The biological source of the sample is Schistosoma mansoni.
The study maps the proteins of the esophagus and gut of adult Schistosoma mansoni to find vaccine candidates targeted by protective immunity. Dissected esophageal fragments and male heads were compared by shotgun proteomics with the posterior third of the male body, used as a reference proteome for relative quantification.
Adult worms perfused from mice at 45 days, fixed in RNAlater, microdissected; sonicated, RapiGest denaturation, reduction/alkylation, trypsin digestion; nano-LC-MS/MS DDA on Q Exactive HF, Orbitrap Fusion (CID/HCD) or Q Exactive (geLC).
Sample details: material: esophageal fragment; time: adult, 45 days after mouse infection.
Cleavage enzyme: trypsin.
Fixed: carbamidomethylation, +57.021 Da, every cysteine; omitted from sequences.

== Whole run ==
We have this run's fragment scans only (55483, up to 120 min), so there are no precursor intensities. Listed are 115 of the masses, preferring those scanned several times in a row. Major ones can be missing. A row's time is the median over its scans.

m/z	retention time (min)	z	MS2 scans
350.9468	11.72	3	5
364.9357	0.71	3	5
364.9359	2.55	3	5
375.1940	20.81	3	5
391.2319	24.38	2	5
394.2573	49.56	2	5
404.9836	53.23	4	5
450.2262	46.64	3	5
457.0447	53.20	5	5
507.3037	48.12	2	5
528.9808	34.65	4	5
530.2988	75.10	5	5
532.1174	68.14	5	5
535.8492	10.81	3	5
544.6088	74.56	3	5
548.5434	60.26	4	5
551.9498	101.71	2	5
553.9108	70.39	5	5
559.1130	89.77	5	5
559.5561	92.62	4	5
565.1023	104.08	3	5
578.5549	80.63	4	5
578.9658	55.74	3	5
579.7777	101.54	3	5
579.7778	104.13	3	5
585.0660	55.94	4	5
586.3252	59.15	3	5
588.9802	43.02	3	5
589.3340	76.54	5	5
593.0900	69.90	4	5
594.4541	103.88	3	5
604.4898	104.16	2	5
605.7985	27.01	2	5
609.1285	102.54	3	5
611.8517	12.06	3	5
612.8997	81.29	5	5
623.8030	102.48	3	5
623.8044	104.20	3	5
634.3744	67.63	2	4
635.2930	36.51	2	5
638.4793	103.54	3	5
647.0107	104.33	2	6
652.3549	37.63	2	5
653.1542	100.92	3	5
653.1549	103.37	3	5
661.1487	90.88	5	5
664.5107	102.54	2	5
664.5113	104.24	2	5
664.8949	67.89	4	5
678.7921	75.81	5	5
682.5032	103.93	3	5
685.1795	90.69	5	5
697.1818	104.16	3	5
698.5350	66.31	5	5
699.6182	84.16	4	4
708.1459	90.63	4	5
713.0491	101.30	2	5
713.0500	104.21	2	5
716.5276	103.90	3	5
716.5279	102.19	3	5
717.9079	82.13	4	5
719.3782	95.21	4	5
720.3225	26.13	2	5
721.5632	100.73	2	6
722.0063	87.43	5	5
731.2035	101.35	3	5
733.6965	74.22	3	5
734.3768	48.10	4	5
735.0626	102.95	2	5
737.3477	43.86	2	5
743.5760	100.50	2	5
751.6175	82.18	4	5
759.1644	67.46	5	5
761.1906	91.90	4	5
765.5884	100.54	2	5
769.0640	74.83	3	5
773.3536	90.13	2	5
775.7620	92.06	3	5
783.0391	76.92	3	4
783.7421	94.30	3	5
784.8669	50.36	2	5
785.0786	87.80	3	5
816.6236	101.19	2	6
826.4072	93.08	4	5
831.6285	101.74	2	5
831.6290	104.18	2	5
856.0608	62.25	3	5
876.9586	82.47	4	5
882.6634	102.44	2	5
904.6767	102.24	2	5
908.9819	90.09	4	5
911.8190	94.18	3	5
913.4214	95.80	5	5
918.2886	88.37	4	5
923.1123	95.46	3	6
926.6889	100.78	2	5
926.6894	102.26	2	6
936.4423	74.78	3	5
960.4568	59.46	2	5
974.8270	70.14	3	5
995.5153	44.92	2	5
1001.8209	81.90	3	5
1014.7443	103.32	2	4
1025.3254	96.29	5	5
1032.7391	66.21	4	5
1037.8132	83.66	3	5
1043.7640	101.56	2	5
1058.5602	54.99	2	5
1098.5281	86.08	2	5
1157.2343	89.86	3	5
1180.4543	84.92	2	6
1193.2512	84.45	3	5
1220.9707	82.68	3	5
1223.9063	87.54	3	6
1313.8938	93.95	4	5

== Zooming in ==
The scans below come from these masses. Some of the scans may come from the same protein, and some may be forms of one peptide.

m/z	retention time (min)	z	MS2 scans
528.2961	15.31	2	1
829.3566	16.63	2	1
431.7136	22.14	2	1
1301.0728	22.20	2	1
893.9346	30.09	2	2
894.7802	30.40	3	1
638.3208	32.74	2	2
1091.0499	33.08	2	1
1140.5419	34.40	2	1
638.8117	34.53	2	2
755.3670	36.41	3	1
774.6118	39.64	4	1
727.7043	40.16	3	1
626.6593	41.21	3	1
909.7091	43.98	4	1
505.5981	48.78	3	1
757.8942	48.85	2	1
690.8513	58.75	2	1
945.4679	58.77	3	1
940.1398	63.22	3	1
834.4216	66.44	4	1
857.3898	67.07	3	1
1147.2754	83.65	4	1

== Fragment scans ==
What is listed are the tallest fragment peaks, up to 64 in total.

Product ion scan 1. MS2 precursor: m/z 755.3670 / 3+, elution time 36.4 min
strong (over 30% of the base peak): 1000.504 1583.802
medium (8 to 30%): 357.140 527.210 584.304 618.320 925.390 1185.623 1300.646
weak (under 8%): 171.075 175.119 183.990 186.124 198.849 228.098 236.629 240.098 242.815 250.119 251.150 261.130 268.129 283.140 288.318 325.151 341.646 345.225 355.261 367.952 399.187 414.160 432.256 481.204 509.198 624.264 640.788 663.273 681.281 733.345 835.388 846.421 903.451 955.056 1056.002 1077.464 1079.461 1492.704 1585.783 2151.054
Peak identities: 175.119 y1; 345.225 y3; 432.256 y4; 618.320 y6; 733.345 y7; 903.451 y9; 1000.504 y10; 1185.623 y12; 1300.646 y13; 1583.802 y16; 268.129 b3; 325.151 b4; 681.281 b8; 1079.461 b12; 584.304 y12-18^2; 250.119 b3-18; 663.273 b8-18; 171.075 internal P[+15.9949]G; 186.124 internal GK; 357.140 internal PSGD; 399.187 internal DP[+15.9949]GI; 527.210 internal P[+15.9949]GPSGD
Assignment: GPP[+15.9949]GPSGDP[+15.9949]GIDGKPGLDGESGLR
Estimated confidence: about even, 50%
Close rivals: GP[+15.9949]PGPSGDP[+15.9949]GIDGKPGLDGESGLR (less likely, 20%)
Positional isomers that this scan does not fully resolve.

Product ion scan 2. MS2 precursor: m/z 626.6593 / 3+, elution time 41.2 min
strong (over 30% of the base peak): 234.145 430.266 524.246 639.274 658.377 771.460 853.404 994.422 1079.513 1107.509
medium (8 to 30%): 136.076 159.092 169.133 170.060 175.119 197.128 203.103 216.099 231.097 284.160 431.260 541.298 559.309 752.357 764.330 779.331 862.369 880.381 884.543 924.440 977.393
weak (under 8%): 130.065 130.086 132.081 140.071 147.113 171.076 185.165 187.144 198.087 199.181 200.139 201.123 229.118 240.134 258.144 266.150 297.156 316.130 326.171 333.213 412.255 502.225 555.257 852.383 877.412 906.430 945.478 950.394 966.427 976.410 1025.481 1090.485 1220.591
Peak identities: 147.113 y1; 234.145 y2; 333.213 y3; 430.266 y4; 559.309 y5; 658.377 y6; 771.460 y7; 884.543 y8; 231.097 b2; 502.225 b4; 779.331 b6; 880.381 b7; 994.422 b8; 1107.509 b9; 1220.591 b10; 130.086 y1-17; 412.255 y4-18; 541.298 y5-18; 862.369 b7-18; 976.410 b8-18; 977.393 b8-17; 1090.485 b9-17; 203.103 a2; 852.383 a7; 966.427 a8; 1079.513 a9; 169.133 internal PV-28; 197.128 internal PV; 198.087 internal NT-18; 201.123 internal VE-28; 216.099 internal NT; 229.118 internal VE; 266.150 internal PVS-18; 284.160 internal PVS; 326.171 internal VEP; 136.076 Y immonium
Assignment: TEDRYNTNLIVEPVSK
Estimated confidence: almost certain, 99%
Probable co-eluting peptide: WEKPAQNTATLDSFDR (3+), giving 175.119 y1; 316.130 b2; 524.246 y4; 639.274 y5; 752.357 y6; 853.404 y7; 924.440 y8

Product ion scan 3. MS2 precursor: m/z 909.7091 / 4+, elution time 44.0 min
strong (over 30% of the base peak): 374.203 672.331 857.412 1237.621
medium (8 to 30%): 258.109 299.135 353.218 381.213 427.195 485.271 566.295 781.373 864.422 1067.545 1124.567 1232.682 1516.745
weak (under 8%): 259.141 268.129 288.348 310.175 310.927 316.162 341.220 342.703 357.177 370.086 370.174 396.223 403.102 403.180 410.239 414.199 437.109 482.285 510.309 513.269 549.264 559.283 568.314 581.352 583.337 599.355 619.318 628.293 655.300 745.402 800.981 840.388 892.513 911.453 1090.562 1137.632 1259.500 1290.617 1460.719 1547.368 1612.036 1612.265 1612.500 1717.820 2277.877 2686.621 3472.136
Peak identities: 374.203 y4; 559.283 y6; 672.331 y7; 857.412 y9; 1067.545 y11; 1124.567 y12; 1237.621 y13; 619.318 y13^2; 353.218 b4; 410.239 b5; 357.177 y4-17; 655.300 y7-17; 840.388 y9-17; 258.109 internal GSP[+15.9949]; 268.129 internal P[+15.9949]GP; 299.135 internal GQP[+15.9949]; 341.220 internal IGGI; 370.174 internal PSGQ; 381.213 internal P[+15.9949]GPI; 396.223 internal PIGQ; 427.195 internal QP[+15.9949]GQ; 566.295 internal P[+15.9949]GPIGQ
Assignment: VGVPGSP[+15.9949]GSIGGIGDRGP[+15.9949]P[+15.9949]GPIGPSGQP[+15.9949]GPIGQP[+15.9949]GQP[+15.9949]GGK
Estimated confidence: less likely, 15%
Close rivals: VGVPGSP[+15.9949]GSIGGIGDRGPP[+15.9949]GPIGP[+15.9949]SGQP[+15.9949]GPIGQP[+15.9949]GQP[+15.9949]GGK (less likely, 10%); VGVP[+15.9949]GSPGSIGGIGDRGP[+15.9949]P[+15.9949]GPIGPSGQP[+15.9949]GPIGQP[+15.9949]GQP[+15.9949]GGK (less likely, 10%); VGVP[+15.9949]GSPGSIGGIGDRGPP[+15.9949]GPIGP[+15.9949]SGQP[+15.9949]GPIGQP[+15.9949]GQP[+15.9949]GGK (less likely, 5%)
Positional isomers that this scan does not fully resolve.

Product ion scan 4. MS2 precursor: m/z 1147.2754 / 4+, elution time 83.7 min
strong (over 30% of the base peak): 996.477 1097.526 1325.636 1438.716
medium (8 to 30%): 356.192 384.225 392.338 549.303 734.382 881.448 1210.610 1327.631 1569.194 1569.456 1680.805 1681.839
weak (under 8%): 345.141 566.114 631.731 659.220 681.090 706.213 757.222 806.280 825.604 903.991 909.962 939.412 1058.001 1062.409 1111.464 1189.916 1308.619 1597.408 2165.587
Peak identities: 549.303 y5; 734.382 y7; 881.448 y8; 996.477 y9; 1097.526 y10; 1210.610 y11; 1325.636 y12; 1438.716 y13; 345.141 b3; 806.280 b6; 384.225 y4-18; 1308.619 y12-17; 356.192 internal NQL
Assignment: TNECDWSSVFSQIAESHLDSEQNQLNQIDLTDFNAFGTPK
Estimated confidence: highly likely, 90%

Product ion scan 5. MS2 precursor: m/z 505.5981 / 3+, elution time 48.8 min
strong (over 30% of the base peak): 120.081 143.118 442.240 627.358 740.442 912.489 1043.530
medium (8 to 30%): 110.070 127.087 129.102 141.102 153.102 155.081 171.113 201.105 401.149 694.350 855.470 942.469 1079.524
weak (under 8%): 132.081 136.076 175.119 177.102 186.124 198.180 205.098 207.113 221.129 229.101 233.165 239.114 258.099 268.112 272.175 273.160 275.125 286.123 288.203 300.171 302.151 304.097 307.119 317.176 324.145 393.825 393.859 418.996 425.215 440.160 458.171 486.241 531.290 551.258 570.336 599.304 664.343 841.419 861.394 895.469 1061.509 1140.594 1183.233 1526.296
Peak identities: 175.119 y1; 272.175 y2; 442.240 y4; 570.336 y5; 627.358 y6; 740.442 y7; 855.470 y8; 912.489 y9; 1043.530 y10; 1140.594 y11; 599.304 y12^2; 171.113 b2; 425.215 y4-17; 895.469 y9-17; 153.102 b2-18; 300.171 b3-18; 143.118 a2; 127.087 internal GP-28; 155.081 internal GP; 177.102 internal FG-28; 186.124 internal GK; 201.105 internal PM-28; 205.098 internal FG; 229.101 internal PM; 286.123 internal GPM; 302.151 internal FGP; 304.097 internal MGD; 401.149 internal PMGD; 120.081 F immonium
Assignment: GLFGPMGDIGKP[+15.9949]GPR
Estimated confidence: highly likely, 95%

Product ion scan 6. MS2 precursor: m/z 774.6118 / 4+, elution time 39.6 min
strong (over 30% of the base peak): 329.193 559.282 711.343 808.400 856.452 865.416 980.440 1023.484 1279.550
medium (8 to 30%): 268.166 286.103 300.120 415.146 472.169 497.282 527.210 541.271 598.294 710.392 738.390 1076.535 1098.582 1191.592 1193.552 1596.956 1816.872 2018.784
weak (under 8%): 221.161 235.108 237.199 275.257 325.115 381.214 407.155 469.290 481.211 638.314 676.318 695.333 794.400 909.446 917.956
Peak identities: 329.193 y3; 541.271 y5; 598.294 y6; 711.343 y7; 808.400 y8; 865.416 y9; 980.440 y10; 1279.550 y13; 497.282 b5; 738.390 b8; 1023.484 b11; 1193.552 b13; 1816.872 b20; 469.290 a5; 710.392 a8; 268.166 internal GPI; 286.103 internal P[+15.9949]GD; 300.120 internal P[+15.9949]GE; 381.214 internal P[+15.9949]GPI; 415.146 internal P[+15.9949]GED; 472.169 internal P[+15.9949]GEDG; 527.210 internal P[+15.9949]GAP[+15.9949]GD
Assignment: GRP[+15.9949]GIP[+15.9949]GAP[+15.9949]GDP[+15.9949]GPIGEAGVP[+15.9949]GEDGPP[+15.9949]GPDGPR
Estimated confidence: less likely, 35%

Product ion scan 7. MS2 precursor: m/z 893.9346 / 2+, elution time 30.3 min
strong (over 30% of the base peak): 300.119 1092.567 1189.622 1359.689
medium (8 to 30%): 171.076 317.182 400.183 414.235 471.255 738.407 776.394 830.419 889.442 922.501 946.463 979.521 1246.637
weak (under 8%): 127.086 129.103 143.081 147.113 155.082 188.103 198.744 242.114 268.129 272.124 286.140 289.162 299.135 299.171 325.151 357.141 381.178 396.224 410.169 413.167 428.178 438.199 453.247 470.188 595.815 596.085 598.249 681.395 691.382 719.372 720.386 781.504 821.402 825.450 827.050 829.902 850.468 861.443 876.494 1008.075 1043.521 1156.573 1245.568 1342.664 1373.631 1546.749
Peak identities: 147.113 y1; 317.182 y3; 414.235 y4; 471.255 y5; 681.395 y7; 738.407 y8; 825.450 y9; 922.501 y10; 979.521 y11; 1092.567 y12; 1189.622 y13; 1246.637 y14; 1359.689 y15; 829.902 y18^2; 242.114 b3; 299.135 b4; 428.178 b5; 598.249 b7; 1373.631 b16; 129.103 y1-18; 299.171 y3-18; 396.224 y4-18; 1342.664 y15-17; 410.169 b5-18; 400.183 a5; 127.086 internal GP-28; 143.081 internal P[+15.9949]G-28; 155.082 internal GP; 171.076 internal P[+15.9949]G; 268.129 internal P[+15.9949]GP; 300.119 internal P[+15.9949]GE; 325.151 internal GPP[+15.9949]G; 357.141 internal GEP[+15.9949]G; 381.178 internal P[+15.9949]GPP[+15.9949]; 413.167 internal P[+15.9949]GEP[+15.9949]; 438.199 internal P[+15.9949]GPP[+15.9949]G; 470.188 internal P[+15.9949]GEP[+15.9949]G
Assignment: GAP[+15.9949]GEP[+15.9949]GPP[+15.9949]GPSGPIGPP[+15.9949]GK
Estimated confidence: more likely than not, 75%

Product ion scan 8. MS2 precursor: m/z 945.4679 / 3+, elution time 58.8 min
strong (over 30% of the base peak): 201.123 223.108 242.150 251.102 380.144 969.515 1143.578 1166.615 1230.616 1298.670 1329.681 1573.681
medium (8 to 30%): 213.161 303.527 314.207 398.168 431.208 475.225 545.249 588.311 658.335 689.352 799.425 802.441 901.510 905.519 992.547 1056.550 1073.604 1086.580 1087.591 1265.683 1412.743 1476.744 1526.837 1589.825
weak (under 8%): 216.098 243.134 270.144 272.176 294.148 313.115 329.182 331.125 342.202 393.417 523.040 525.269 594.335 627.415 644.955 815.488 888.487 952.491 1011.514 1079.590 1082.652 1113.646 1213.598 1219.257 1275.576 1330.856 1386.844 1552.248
Peak identities: 294.148 y2; 431.208 y3; 545.249 y4; 658.335 y5; 969.515 y8; 1056.550 y9; 1143.578 y10; 1230.616 y11; 1329.681 y12; 1476.744 y13; 1589.825 y14; 201.123 b2; 314.207 b3; 594.335 y5-64; 905.519 y8-64; 952.491 y8-17; 992.547 y9-64; 1079.590 y10-64; 1166.615 y11-64; 1213.598 y11-17; 1265.683 y12-64; 1412.743 y13-64; 313.115 internal QSD-18; 329.182 internal IQS; 331.125 internal QSD
Assignment: SIIQSDVGNDSELFVSSSPTILNHM[+15.9949]K
Estimated confidence: almost certain, 99%

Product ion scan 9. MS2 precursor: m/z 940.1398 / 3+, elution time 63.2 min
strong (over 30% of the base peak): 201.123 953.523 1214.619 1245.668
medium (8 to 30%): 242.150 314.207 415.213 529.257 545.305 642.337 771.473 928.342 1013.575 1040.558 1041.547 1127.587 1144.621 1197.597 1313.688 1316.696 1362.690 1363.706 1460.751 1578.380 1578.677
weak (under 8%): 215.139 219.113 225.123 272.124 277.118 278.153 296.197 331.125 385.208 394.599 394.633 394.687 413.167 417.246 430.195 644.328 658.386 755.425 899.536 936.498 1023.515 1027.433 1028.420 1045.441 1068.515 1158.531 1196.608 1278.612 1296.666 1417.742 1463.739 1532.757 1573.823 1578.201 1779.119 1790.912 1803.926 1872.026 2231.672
Compared with scan 8, this peptide measures about 15.98 Da lighter. Recurring here: that scan's b2 and b3. Moved by the same mass: scan 8's y3 to 415.213, y4 to 529.257, y5 to 642.337, y8 to 953.523, y9 to 1040.558.
Peak identities: 278.153 y2; 415.213 y3; 529.257 y4; 642.337 y5; 755.425 y6; 953.523 y8; 1040.558 y9; 1127.587 y10; 1214.619 y11; 1313.688 y12; 1460.751 y13; 201.123 b2; 314.207 b3; 644.328 b6; 936.498 y8-17; 1196.608 y11-18; 1197.597 y11-17; 1296.666 y12-17; 296.197 b3-18; 215.139 internal TI; 242.150 internal IQ; 272.124 internal DVG; 331.125 internal QSD; 430.195 internal QSDV
Assignment: SIIQSDVGNDSELFVSSSPTILNHMK
Estimated confidence: almost certain, 99%

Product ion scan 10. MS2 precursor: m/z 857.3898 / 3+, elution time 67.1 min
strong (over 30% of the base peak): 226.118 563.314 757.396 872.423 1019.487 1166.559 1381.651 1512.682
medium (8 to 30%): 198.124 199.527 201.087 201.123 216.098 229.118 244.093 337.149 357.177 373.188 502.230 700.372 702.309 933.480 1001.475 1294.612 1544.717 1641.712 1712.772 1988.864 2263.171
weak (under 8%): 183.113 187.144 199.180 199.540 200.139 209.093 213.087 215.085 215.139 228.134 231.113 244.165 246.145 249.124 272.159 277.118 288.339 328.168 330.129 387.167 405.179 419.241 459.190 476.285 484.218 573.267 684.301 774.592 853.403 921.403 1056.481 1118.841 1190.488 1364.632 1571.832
Peak identities: 476.285 y4; 563.314 y5; 700.372 y6; 757.396 y7; 872.423 y8; 1019.487 y9; 1166.559 y10; 1294.612 y11; 1381.651 y12; 1512.682 y13; 1641.712 y14; 1712.772 y15; 921.403 y16^2; 1988.864 y17; 229.118 b2; 357.177 b3; 1001.475 y9-18; 1364.632 y12-17; 201.123 a2; 198.124 internal QP-28; 201.087 internal EA; 216.098 internal SQ; 226.118 internal QP; 244.093 internal DQ; 249.124 internal FE-28; 277.118 internal FE; 330.129 internal EAE; 373.188 internal PQF; 387.167 internal QFE-18; 405.179 internal QFE; 502.230 internal PQFE; 573.267 internal PQFEA; 702.309 internal PQFEAE
Assignment: LDQPQFEAEMSQFFDGHSTTVR
Estimated confidence: almost certain, 99%

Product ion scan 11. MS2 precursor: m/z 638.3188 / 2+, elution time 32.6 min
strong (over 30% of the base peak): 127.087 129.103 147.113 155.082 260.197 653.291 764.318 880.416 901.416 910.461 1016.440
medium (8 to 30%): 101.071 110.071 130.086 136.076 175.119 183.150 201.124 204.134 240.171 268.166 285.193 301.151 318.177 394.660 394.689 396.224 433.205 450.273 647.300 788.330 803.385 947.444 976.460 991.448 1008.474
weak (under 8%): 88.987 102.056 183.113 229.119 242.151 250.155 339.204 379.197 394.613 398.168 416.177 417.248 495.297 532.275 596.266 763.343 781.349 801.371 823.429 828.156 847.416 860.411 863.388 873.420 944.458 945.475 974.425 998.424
Peak identities: 147.113 y1; 204.134 y2; 318.177 y3; 433.205 y4; 596.266 y5; 653.291 y6; 781.349 y7; 880.416 y8; 1008.474 y9; 155.082 b2; 268.166 b3; 396.224 b4; 495.297 b5; 129.103 y1-18; 130.086 y1-17; 301.151 y3-17; 416.177 y4-17; 763.343 y7-18; 764.318 y7-17; 863.388 y8-17; 991.448 y9-17; 250.155 b3-18; 379.197 b4-17; 127.087 a2; 240.171 a3; 242.151 internal IQ; 339.204 internal PIQ; 101.071 Q immonium; 136.076 Y immonium
Assignment: GPIQVQGYDNGK
Estimated confidence: almost certain, 99%
Probable co-eluting peptide: ATQETVDDLER (2+), giving 175.119 y1; 417.248 y3; 532.275 y4; 647.300 y5; 847.416 y7; 976.460 y8

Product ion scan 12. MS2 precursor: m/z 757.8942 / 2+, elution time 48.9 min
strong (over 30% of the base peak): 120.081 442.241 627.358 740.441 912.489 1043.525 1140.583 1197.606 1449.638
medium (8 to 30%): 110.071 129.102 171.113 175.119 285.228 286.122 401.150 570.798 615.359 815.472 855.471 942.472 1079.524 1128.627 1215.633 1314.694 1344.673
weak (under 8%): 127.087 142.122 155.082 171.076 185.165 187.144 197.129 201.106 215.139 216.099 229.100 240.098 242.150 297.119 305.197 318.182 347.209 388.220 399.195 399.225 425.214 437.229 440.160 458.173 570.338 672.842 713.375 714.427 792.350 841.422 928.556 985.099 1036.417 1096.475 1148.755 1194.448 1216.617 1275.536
Same neutral mass as scan 5, at another charge and at about the same time. The peaks in common include that scan's y4, y5, y6, y7, y8, y9, y10 and y11.
Peak identities: 175.119 y1; 442.241 y4; 570.338 y5; 627.358 y6; 740.441 y7; 855.471 y8; 912.489 y9; 1043.525 y10; 1140.583 y11; 570.798 y11^2; 1197.606 y12; 1344.673 y13; 672.842 y13^2; 171.113 b2; 318.182 b3; 425.214 y4-17; 127.087 internal GP-28; 155.082 internal GP; 171.076 internal P[+15.9949]G; 201.106 internal PM-28; 229.100 internal PM; 242.150 internal KP[+15.9949]; 286.122 internal GPM; 401.150 internal PMGD; 120.081 F immonium
Assignment: GLFGPMGDIGKP[+15.9949]GPR
Estimated confidence: highly likely, 85%
Close rivals: GLFGPMGDIGKPGP[+15.9949]R (less likely, 5%)
Positional isomers that this scan does not fully resolve.
Probable co-eluting peptide: LTSSTNIQIVGDDLTVTNPKR (3+), giving 215.139 b2; 615.359 y5; 714.427 y6; 815.472 y7; 928.556 y8; 1215.633 y11; 1314.694 y12

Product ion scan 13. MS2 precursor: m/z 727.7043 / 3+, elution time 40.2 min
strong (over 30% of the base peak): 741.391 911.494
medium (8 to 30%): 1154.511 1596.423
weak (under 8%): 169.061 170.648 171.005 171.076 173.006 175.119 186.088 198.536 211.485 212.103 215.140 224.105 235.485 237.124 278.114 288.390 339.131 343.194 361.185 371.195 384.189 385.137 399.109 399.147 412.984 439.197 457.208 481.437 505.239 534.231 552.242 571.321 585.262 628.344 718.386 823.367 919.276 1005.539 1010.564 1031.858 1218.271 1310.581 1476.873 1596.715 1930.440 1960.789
Peak identities: none
Assignment: not identified

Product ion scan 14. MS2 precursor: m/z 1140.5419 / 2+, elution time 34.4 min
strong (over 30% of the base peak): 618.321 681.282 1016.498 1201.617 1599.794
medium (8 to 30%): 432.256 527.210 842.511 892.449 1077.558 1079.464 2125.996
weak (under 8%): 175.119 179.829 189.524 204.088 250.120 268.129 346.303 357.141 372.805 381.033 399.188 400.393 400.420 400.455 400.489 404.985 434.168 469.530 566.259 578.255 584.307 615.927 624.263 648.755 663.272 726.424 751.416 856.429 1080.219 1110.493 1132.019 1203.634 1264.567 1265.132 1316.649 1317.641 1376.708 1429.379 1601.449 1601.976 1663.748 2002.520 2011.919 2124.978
Peak identities: 175.119 y1; 432.256 y4; 618.321 y6; 1016.498 y10; 1201.617 y12; 1316.649 y13; 1599.794 y16; 2125.996 y22; 268.129 b3; 566.259 b7; 681.282 b8; 1079.464 b12; 250.120 b3-18; 663.272 b8-18; 1132.019 precursor-17^2; 357.141 internal PSGD; 399.188 internal DP[+15.9949]GI; 527.210 internal P[+15.9949]GPSGD; 584.307 internal P[+15.9949]GIDGK; 1317.641 y13+i
Assignment: GPP[+15.9949]GPSGDP[+15.9949]GIDGKP[+15.9949]GLDGESGLR
Estimated confidence: about even, 40%

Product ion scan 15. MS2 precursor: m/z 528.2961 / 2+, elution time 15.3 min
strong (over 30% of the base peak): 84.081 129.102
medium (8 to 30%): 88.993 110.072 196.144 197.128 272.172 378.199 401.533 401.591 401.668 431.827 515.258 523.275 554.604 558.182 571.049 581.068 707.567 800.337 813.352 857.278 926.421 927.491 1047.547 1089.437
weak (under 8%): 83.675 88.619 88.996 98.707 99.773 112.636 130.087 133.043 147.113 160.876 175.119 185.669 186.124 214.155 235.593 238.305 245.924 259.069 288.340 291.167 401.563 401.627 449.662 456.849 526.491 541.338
Peak identities: 147.113 y1; 291.167 y3; 378.199 y4; 515.258 y5; 927.491 y9; 186.124 b2; 541.338 b5; 129.102 y1-18; 130.087 y1-17; 84.081 K-17 immonium; 110.072 H immonium
Assignment: KGEIIHSSGK
Estimated confidence: almost certain, 99%

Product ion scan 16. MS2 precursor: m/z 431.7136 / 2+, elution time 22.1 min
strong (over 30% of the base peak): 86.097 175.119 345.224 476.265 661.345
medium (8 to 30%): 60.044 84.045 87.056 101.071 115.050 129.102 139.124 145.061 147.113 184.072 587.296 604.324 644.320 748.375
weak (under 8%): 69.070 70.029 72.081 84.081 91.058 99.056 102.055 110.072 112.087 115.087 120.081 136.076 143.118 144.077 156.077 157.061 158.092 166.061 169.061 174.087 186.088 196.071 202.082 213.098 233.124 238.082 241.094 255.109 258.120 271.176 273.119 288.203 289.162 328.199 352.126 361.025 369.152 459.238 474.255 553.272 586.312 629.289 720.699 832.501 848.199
Peak identities: 175.119 y1; 288.203 y2; 345.224 y3; 476.265 y4; 604.324 y5; 661.345 y6; 748.375 y7; 115.050 b2; 202.082 b3; 158.092 y1-17; 271.176 y2-17; 328.199 y3-17; 459.238 y4-17; 587.296 y5-17; 644.320 y6-17; 184.072 b3-18; 241.094 b4-18; 369.152 b5-18; 87.056 a2; 174.087 a3; 145.061 internal GS; 186.088 internal GQ; 255.109 internal SGQ-18; 273.119 internal SGQ; 60.044 S immonium; 84.045 Q-17 immonium; 86.097 L/I immonium; 101.071 Q immonium; 112.087 R-17 immonium
Assignment: GGSGQMGLR
Estimated confidence: almost certain, 99%

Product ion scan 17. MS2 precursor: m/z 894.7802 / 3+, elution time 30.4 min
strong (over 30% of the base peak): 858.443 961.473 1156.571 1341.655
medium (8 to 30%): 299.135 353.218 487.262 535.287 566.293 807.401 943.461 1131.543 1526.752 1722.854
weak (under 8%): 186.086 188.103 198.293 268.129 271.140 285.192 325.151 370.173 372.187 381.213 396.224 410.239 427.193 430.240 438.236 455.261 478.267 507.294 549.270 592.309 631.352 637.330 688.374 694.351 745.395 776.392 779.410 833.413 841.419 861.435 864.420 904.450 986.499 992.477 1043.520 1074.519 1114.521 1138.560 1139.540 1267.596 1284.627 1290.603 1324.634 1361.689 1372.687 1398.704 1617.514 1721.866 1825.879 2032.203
Peak identities: none
Assignment: no reliable match

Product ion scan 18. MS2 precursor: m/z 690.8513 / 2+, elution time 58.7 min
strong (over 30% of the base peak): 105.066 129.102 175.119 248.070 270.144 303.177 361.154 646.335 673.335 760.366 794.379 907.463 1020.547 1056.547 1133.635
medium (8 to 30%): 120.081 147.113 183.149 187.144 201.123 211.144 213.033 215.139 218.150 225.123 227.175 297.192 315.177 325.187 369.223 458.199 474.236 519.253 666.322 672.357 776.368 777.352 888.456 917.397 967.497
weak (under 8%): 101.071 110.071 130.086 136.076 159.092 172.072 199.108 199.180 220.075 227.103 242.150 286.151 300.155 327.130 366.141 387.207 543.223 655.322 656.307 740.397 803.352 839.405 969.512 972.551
Peak identities: 175.119 y1; 303.177 y2; 519.253 y4; 666.322 y5; 794.379 y6; 907.463 y7; 1020.547 y8; 1133.635 y9; 248.070 b2; 361.154 b3; 474.236 b4; 286.151 y2-17; 776.368 y6-18; 777.352 y6-17; 220.075 a2; 199.180 internal LL-28; 227.175 internal LL; 242.150 internal LQ; 387.207 internal CLL; 101.071 Q immonium; 120.081 F immonium
Assignment: SCLLLQFTDQR
Estimated confidence: almost certain, 99%

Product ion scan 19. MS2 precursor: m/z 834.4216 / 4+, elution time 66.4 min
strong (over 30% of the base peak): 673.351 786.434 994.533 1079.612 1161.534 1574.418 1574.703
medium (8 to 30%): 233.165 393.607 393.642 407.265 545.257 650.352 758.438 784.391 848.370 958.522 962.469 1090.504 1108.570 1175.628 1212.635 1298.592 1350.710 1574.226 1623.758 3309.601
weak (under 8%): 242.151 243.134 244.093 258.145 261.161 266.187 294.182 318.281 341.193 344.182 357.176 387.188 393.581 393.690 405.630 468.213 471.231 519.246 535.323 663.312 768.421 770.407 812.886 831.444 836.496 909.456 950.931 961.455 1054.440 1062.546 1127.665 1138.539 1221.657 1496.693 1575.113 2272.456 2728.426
Peak identities: 519.246 y4; 848.370 y7; 961.455 y8; 1090.504 y9; 1161.534 y10; 1298.592 y11; 471.231 y12^3; 1623.758 y14; 673.351 b6; 786.434 b7; 1079.612 b10; 258.145 y2-18; 387.188 y3-17; 768.421 b7-18; 758.438 a7; 242.151 internal QL; 243.134 internal EL; 244.093 internal QD; 294.182 internal PPV; 357.176 internal LQD; 407.265 internal LPPV; 535.323 internal PPVLQ; 650.352 internal PPVLQD; 663.312 internal PDLHAE
Assignment: KISDTQLPPVLQDFEPDLHAELSQNDQEK
Estimated confidence: highly likely, 90%
Probable co-eluting peptide: LFDSSDCTLLEINPISQDIHGK (3+), giving 261.161 b2; 341.193 y3; 784.391 y7; 994.533 y9; 1108.570 y10; 1221.657 y11

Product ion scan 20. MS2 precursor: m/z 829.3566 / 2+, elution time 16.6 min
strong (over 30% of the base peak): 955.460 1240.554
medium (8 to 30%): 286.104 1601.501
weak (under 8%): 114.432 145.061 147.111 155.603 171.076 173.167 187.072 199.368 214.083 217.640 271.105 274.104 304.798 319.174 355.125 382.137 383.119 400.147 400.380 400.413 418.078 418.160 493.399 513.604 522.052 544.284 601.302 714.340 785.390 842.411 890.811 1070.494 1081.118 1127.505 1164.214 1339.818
Peak identities: 319.174 y3; 544.284 y5; 601.302 y6; 785.390 y8; 842.411 y9; 955.460 y10; 1070.494 y11; 1127.505 y12; 1240.554 y13; 145.061 b2; 418.160 b5; 214.083 b3-18; 271.105 b4-18; 400.147 b5-18; 171.076 internal P[+15.9949]G; 187.072 internal GE; 274.104 internal SGE; 286.104 internal P[+15.9949]GD
Assignment: GSSGEP[+15.9949]GDP[+15.9949]GPSGPQGSR
Estimated confidence: highly likely, 90%

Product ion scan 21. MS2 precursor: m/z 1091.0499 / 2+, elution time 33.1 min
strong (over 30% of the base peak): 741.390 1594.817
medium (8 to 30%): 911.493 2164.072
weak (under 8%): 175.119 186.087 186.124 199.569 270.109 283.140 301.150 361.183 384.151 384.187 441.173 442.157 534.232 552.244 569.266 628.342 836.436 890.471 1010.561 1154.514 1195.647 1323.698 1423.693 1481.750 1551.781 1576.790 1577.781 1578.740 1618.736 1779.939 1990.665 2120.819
Peak identities: 175.119 y1; 361.183 y3; 628.342 y6; 741.390 y7; 911.493 y9; 1010.561 y10; 1195.647 y12; 1323.698 y13; 1594.817 y16; 1779.939 y18; 890.471 y18^2; 186.087 b2; 1576.790 y16-18; 1577.781 y16-17; 270.109 b3-17; 384.151 b4-18; 441.173 b5-18; 442.157 b5-17; 569.266 b6-18; 1154.514 b12-17; 1423.693 b15-17; 186.124 internal GK; 301.150 internal DGK
Assignment: QGTDGKP[+15.9949]GTQGQVGLP[+15.9949]GPIGER
Estimated confidence: more likely than not, 75%

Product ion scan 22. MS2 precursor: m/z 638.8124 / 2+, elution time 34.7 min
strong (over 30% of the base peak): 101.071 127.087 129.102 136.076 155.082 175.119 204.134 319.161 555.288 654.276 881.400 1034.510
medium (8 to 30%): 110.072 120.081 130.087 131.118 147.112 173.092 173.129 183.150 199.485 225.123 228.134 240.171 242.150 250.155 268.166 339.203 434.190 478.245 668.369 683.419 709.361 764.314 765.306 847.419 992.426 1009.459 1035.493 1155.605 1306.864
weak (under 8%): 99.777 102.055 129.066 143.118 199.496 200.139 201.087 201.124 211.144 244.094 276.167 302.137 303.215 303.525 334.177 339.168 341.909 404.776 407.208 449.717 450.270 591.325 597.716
Against scan 11, this peptide measures about 0.99 Da heavier. Recurring here: that scan's b2, b3, y1 and y2. Moved by the same mass: scan 11's y3 to 319.161, y4 to 434.190, y6 to 654.276, y8 to 881.400, y9 to 1009.459.
Peak identities: 147.112 y1; 204.134 y2; 319.161 y3; 434.190 y4; 654.276 y6; 881.400 y8; 1009.459 y9; 155.082 b2; 268.166 b3; 129.102 y1-18; 130.087 y1-17; 302.137 y3-17; 764.314 y7-18; 765.306 y7-17; 992.426 y9-17; 250.155 b3-18; 127.087 a2; 240.171 a3; 183.150 internal PI-28; 200.139 internal QV-28; 211.144 internal PI; 228.134 internal QV; 242.150 internal IQ; 339.203 internal PIQ; 101.071 Q immonium; 136.076 Y immonium
Assignment: GPIQVQGYDN[+0.9840]GK
Estimated confidence: almost certain, 99%

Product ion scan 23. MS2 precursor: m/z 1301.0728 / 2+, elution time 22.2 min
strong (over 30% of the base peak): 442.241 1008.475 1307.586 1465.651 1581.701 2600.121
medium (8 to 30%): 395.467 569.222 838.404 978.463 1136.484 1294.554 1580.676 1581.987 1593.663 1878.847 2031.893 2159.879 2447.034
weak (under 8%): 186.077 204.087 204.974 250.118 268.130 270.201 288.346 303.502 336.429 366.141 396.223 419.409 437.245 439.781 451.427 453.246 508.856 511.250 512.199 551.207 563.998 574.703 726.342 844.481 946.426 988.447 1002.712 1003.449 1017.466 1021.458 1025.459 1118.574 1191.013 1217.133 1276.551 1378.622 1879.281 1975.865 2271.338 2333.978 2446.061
Peak identities: 442.241 y4; 838.404 y8; 1008.475 y10; 1307.586 y13; 1378.622 y14; 1465.651 y15; 1580.676 y16; 1878.847 y19; 988.447 y20^2; 2447.034 y25; 268.130 b3; 569.222 b6; 1021.458 b11; 1136.484 b12; 1294.554 b14; 1593.663 b17; 2159.879 b23; 250.118 b3-18; 551.207 b6-18; 1003.449 b11-18; 1276.551 b14-18; 396.223 internal PP[+15.9949]GK; 511.250 internal PP[+15.9949]GKD; 512.199 internal PP[+15.9949]GED
Assignment: GPP[+15.9949]GEDGPP[+15.9949]GKDSAP[+15.9949]GEP[+15.9949]GPP[+15.9949]GEP[+15.9949]GPR
Estimated confidence: less likely, 35%

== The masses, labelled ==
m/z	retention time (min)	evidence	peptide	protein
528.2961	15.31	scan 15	KGEIIHSSGK	Glycine--tRNA ligase (A0A3Q0KEV1)
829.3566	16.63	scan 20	GSSGEP[+15.9949]GDP[+15.9949]GPSGPQGSR	Putative collagen alpha-1(V) chain (A0A5K4FDX2)
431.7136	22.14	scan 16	GGSGQMGLR	Putative collagen alpha-1(V) chain (A0A5K4FDX2)
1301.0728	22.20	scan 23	GPP[+15.9949]GEDGPP[+15.9949]GKDSAP[+15.9949]GEP[+15.9949]GPP[+15.9949]GEP[+15.9949]GPR (only a guess)	Putative collagen alpha-1(V) chain (A0A5K4FDX2), if the peptide is right
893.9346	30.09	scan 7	GAP[+15.9949]GEP[+15.9949]GPP[+15.9949]GPSGPIGPP[+15.9949]GK (uncertain)	Putative collagen alpha-1(V) chain (A0A5K4FDX2), if the peptide is right
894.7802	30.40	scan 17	unknown	-
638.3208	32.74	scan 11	GPIQVQGYDNGK	Putative collagen alpha-1(V) chain (A0A5K4FDX2)
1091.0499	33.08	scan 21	QGTDGKP[+15.9949]GTQGQVGLP[+15.9949]GPIGER (uncertain)	Putative collagen alpha-1(V) chain (A0A5K4FDX2), if the peptide is right
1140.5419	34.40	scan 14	GPP[+15.9949]GPSGDP[+15.9949]GIDGKP[+15.9949]GLDGESGLR (only a guess)	Putative collagen alpha-1(V) chain (A0A5K4FDX2), if the peptide is right
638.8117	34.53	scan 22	GPIQVQGYDN[+0.9840]GK	Putative collagen alpha-1(V) chain (A0A5K4FDX2)
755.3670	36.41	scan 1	GPP[+15.9949]GPSGDP[+15.9949]GIDGKPGLDGESGLR (uncertain)	Putative collagen alpha-1(V) chain (A0A5K4FDX2), if the peptide is right
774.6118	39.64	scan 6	GRP[+15.9949]GIP[+15.9949]GAP[+15.9949]GDP[+15.9949]GPIGEAGVP[+15.9949]GEDGPP[+15.9949]GPDGPR (only a guess)	Putative collagen alpha-1(V) chain (A0A5K4FDX2), if the peptide is right
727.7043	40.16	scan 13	unknown	-
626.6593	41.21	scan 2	TEDRYNTNLIVEPVSK	Glycine--tRNA ligase (A0A3Q0KEV1)
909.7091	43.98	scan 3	VGVPGSP[+15.9949]GSIGGIGDRGP[+15.9949]P[+15.9949]GPIGPSGQP[+15.9949]GPIGQP[+15.9949]GQP[+15.9949]GGK (only a guess)	Putative collagen alpha-1(V) chain (A0A5K4FDX2), if the peptide is right
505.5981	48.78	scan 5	GLFGPMGDIGKP[+15.9949]GPR	Putative collagen alpha-1(V) chain (A0A5K4FDX2)
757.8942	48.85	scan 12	GLFGPMGDIGKP[+15.9949]GPR (site uncertain)	Putative collagen alpha-1(V) chain (A0A5K4FDX2)
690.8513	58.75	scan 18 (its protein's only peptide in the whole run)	SCLLLQFTDQR	Putative rab-2,4,14 (G4VQ12) (rests on one peptide)
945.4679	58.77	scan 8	SIIQSDVGNDSELFVSSSPTILNHM[+15.9949]K	Glycine--tRNA ligase (A0A3Q0KEV1)
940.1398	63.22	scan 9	SIIQSDVGNDSELFVSSSPTILNHMK	Glycine--tRNA ligase (A0A3Q0KEV1)
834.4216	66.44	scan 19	KISDTQLPPVLQDFEPDLHAELSQNDQEK	Glycine--tRNA ligase (A0A3Q0KEV1)
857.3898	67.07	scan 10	LDQPQFEAEMSQFFDGHSTTVR	Glycine--tRNA ligase (A0A3Q0KEV1)
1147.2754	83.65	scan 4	TNECDWSSVFSQIAESHLDSEQNQLNQIDLTDFNAFGTPK	Glycine--tRNA ligase (A0A3Q0KEV1)

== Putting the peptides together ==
- Scans 2, 4, 8, 9, 10, 15 and 19: 6 peptides of Glycine--tRNA ligase (A0A3Q0KEV1). These scans cover residues 946-967, 1011-1020, 1047-1115, 1140-1155 and 1162-1187 of its 1278 residues.
- Scans 5, 11, 12, 16, 20 and 22: 4 peptides of Putative collagen alpha-1(V) chain (A0A5K4FDX2). These scans cover residues 365-379, 503-520, 641-649 and 683-694 of its 1329 residues. Scans 1, 3, 6, 7, 14, 21 and 23 may belong here too.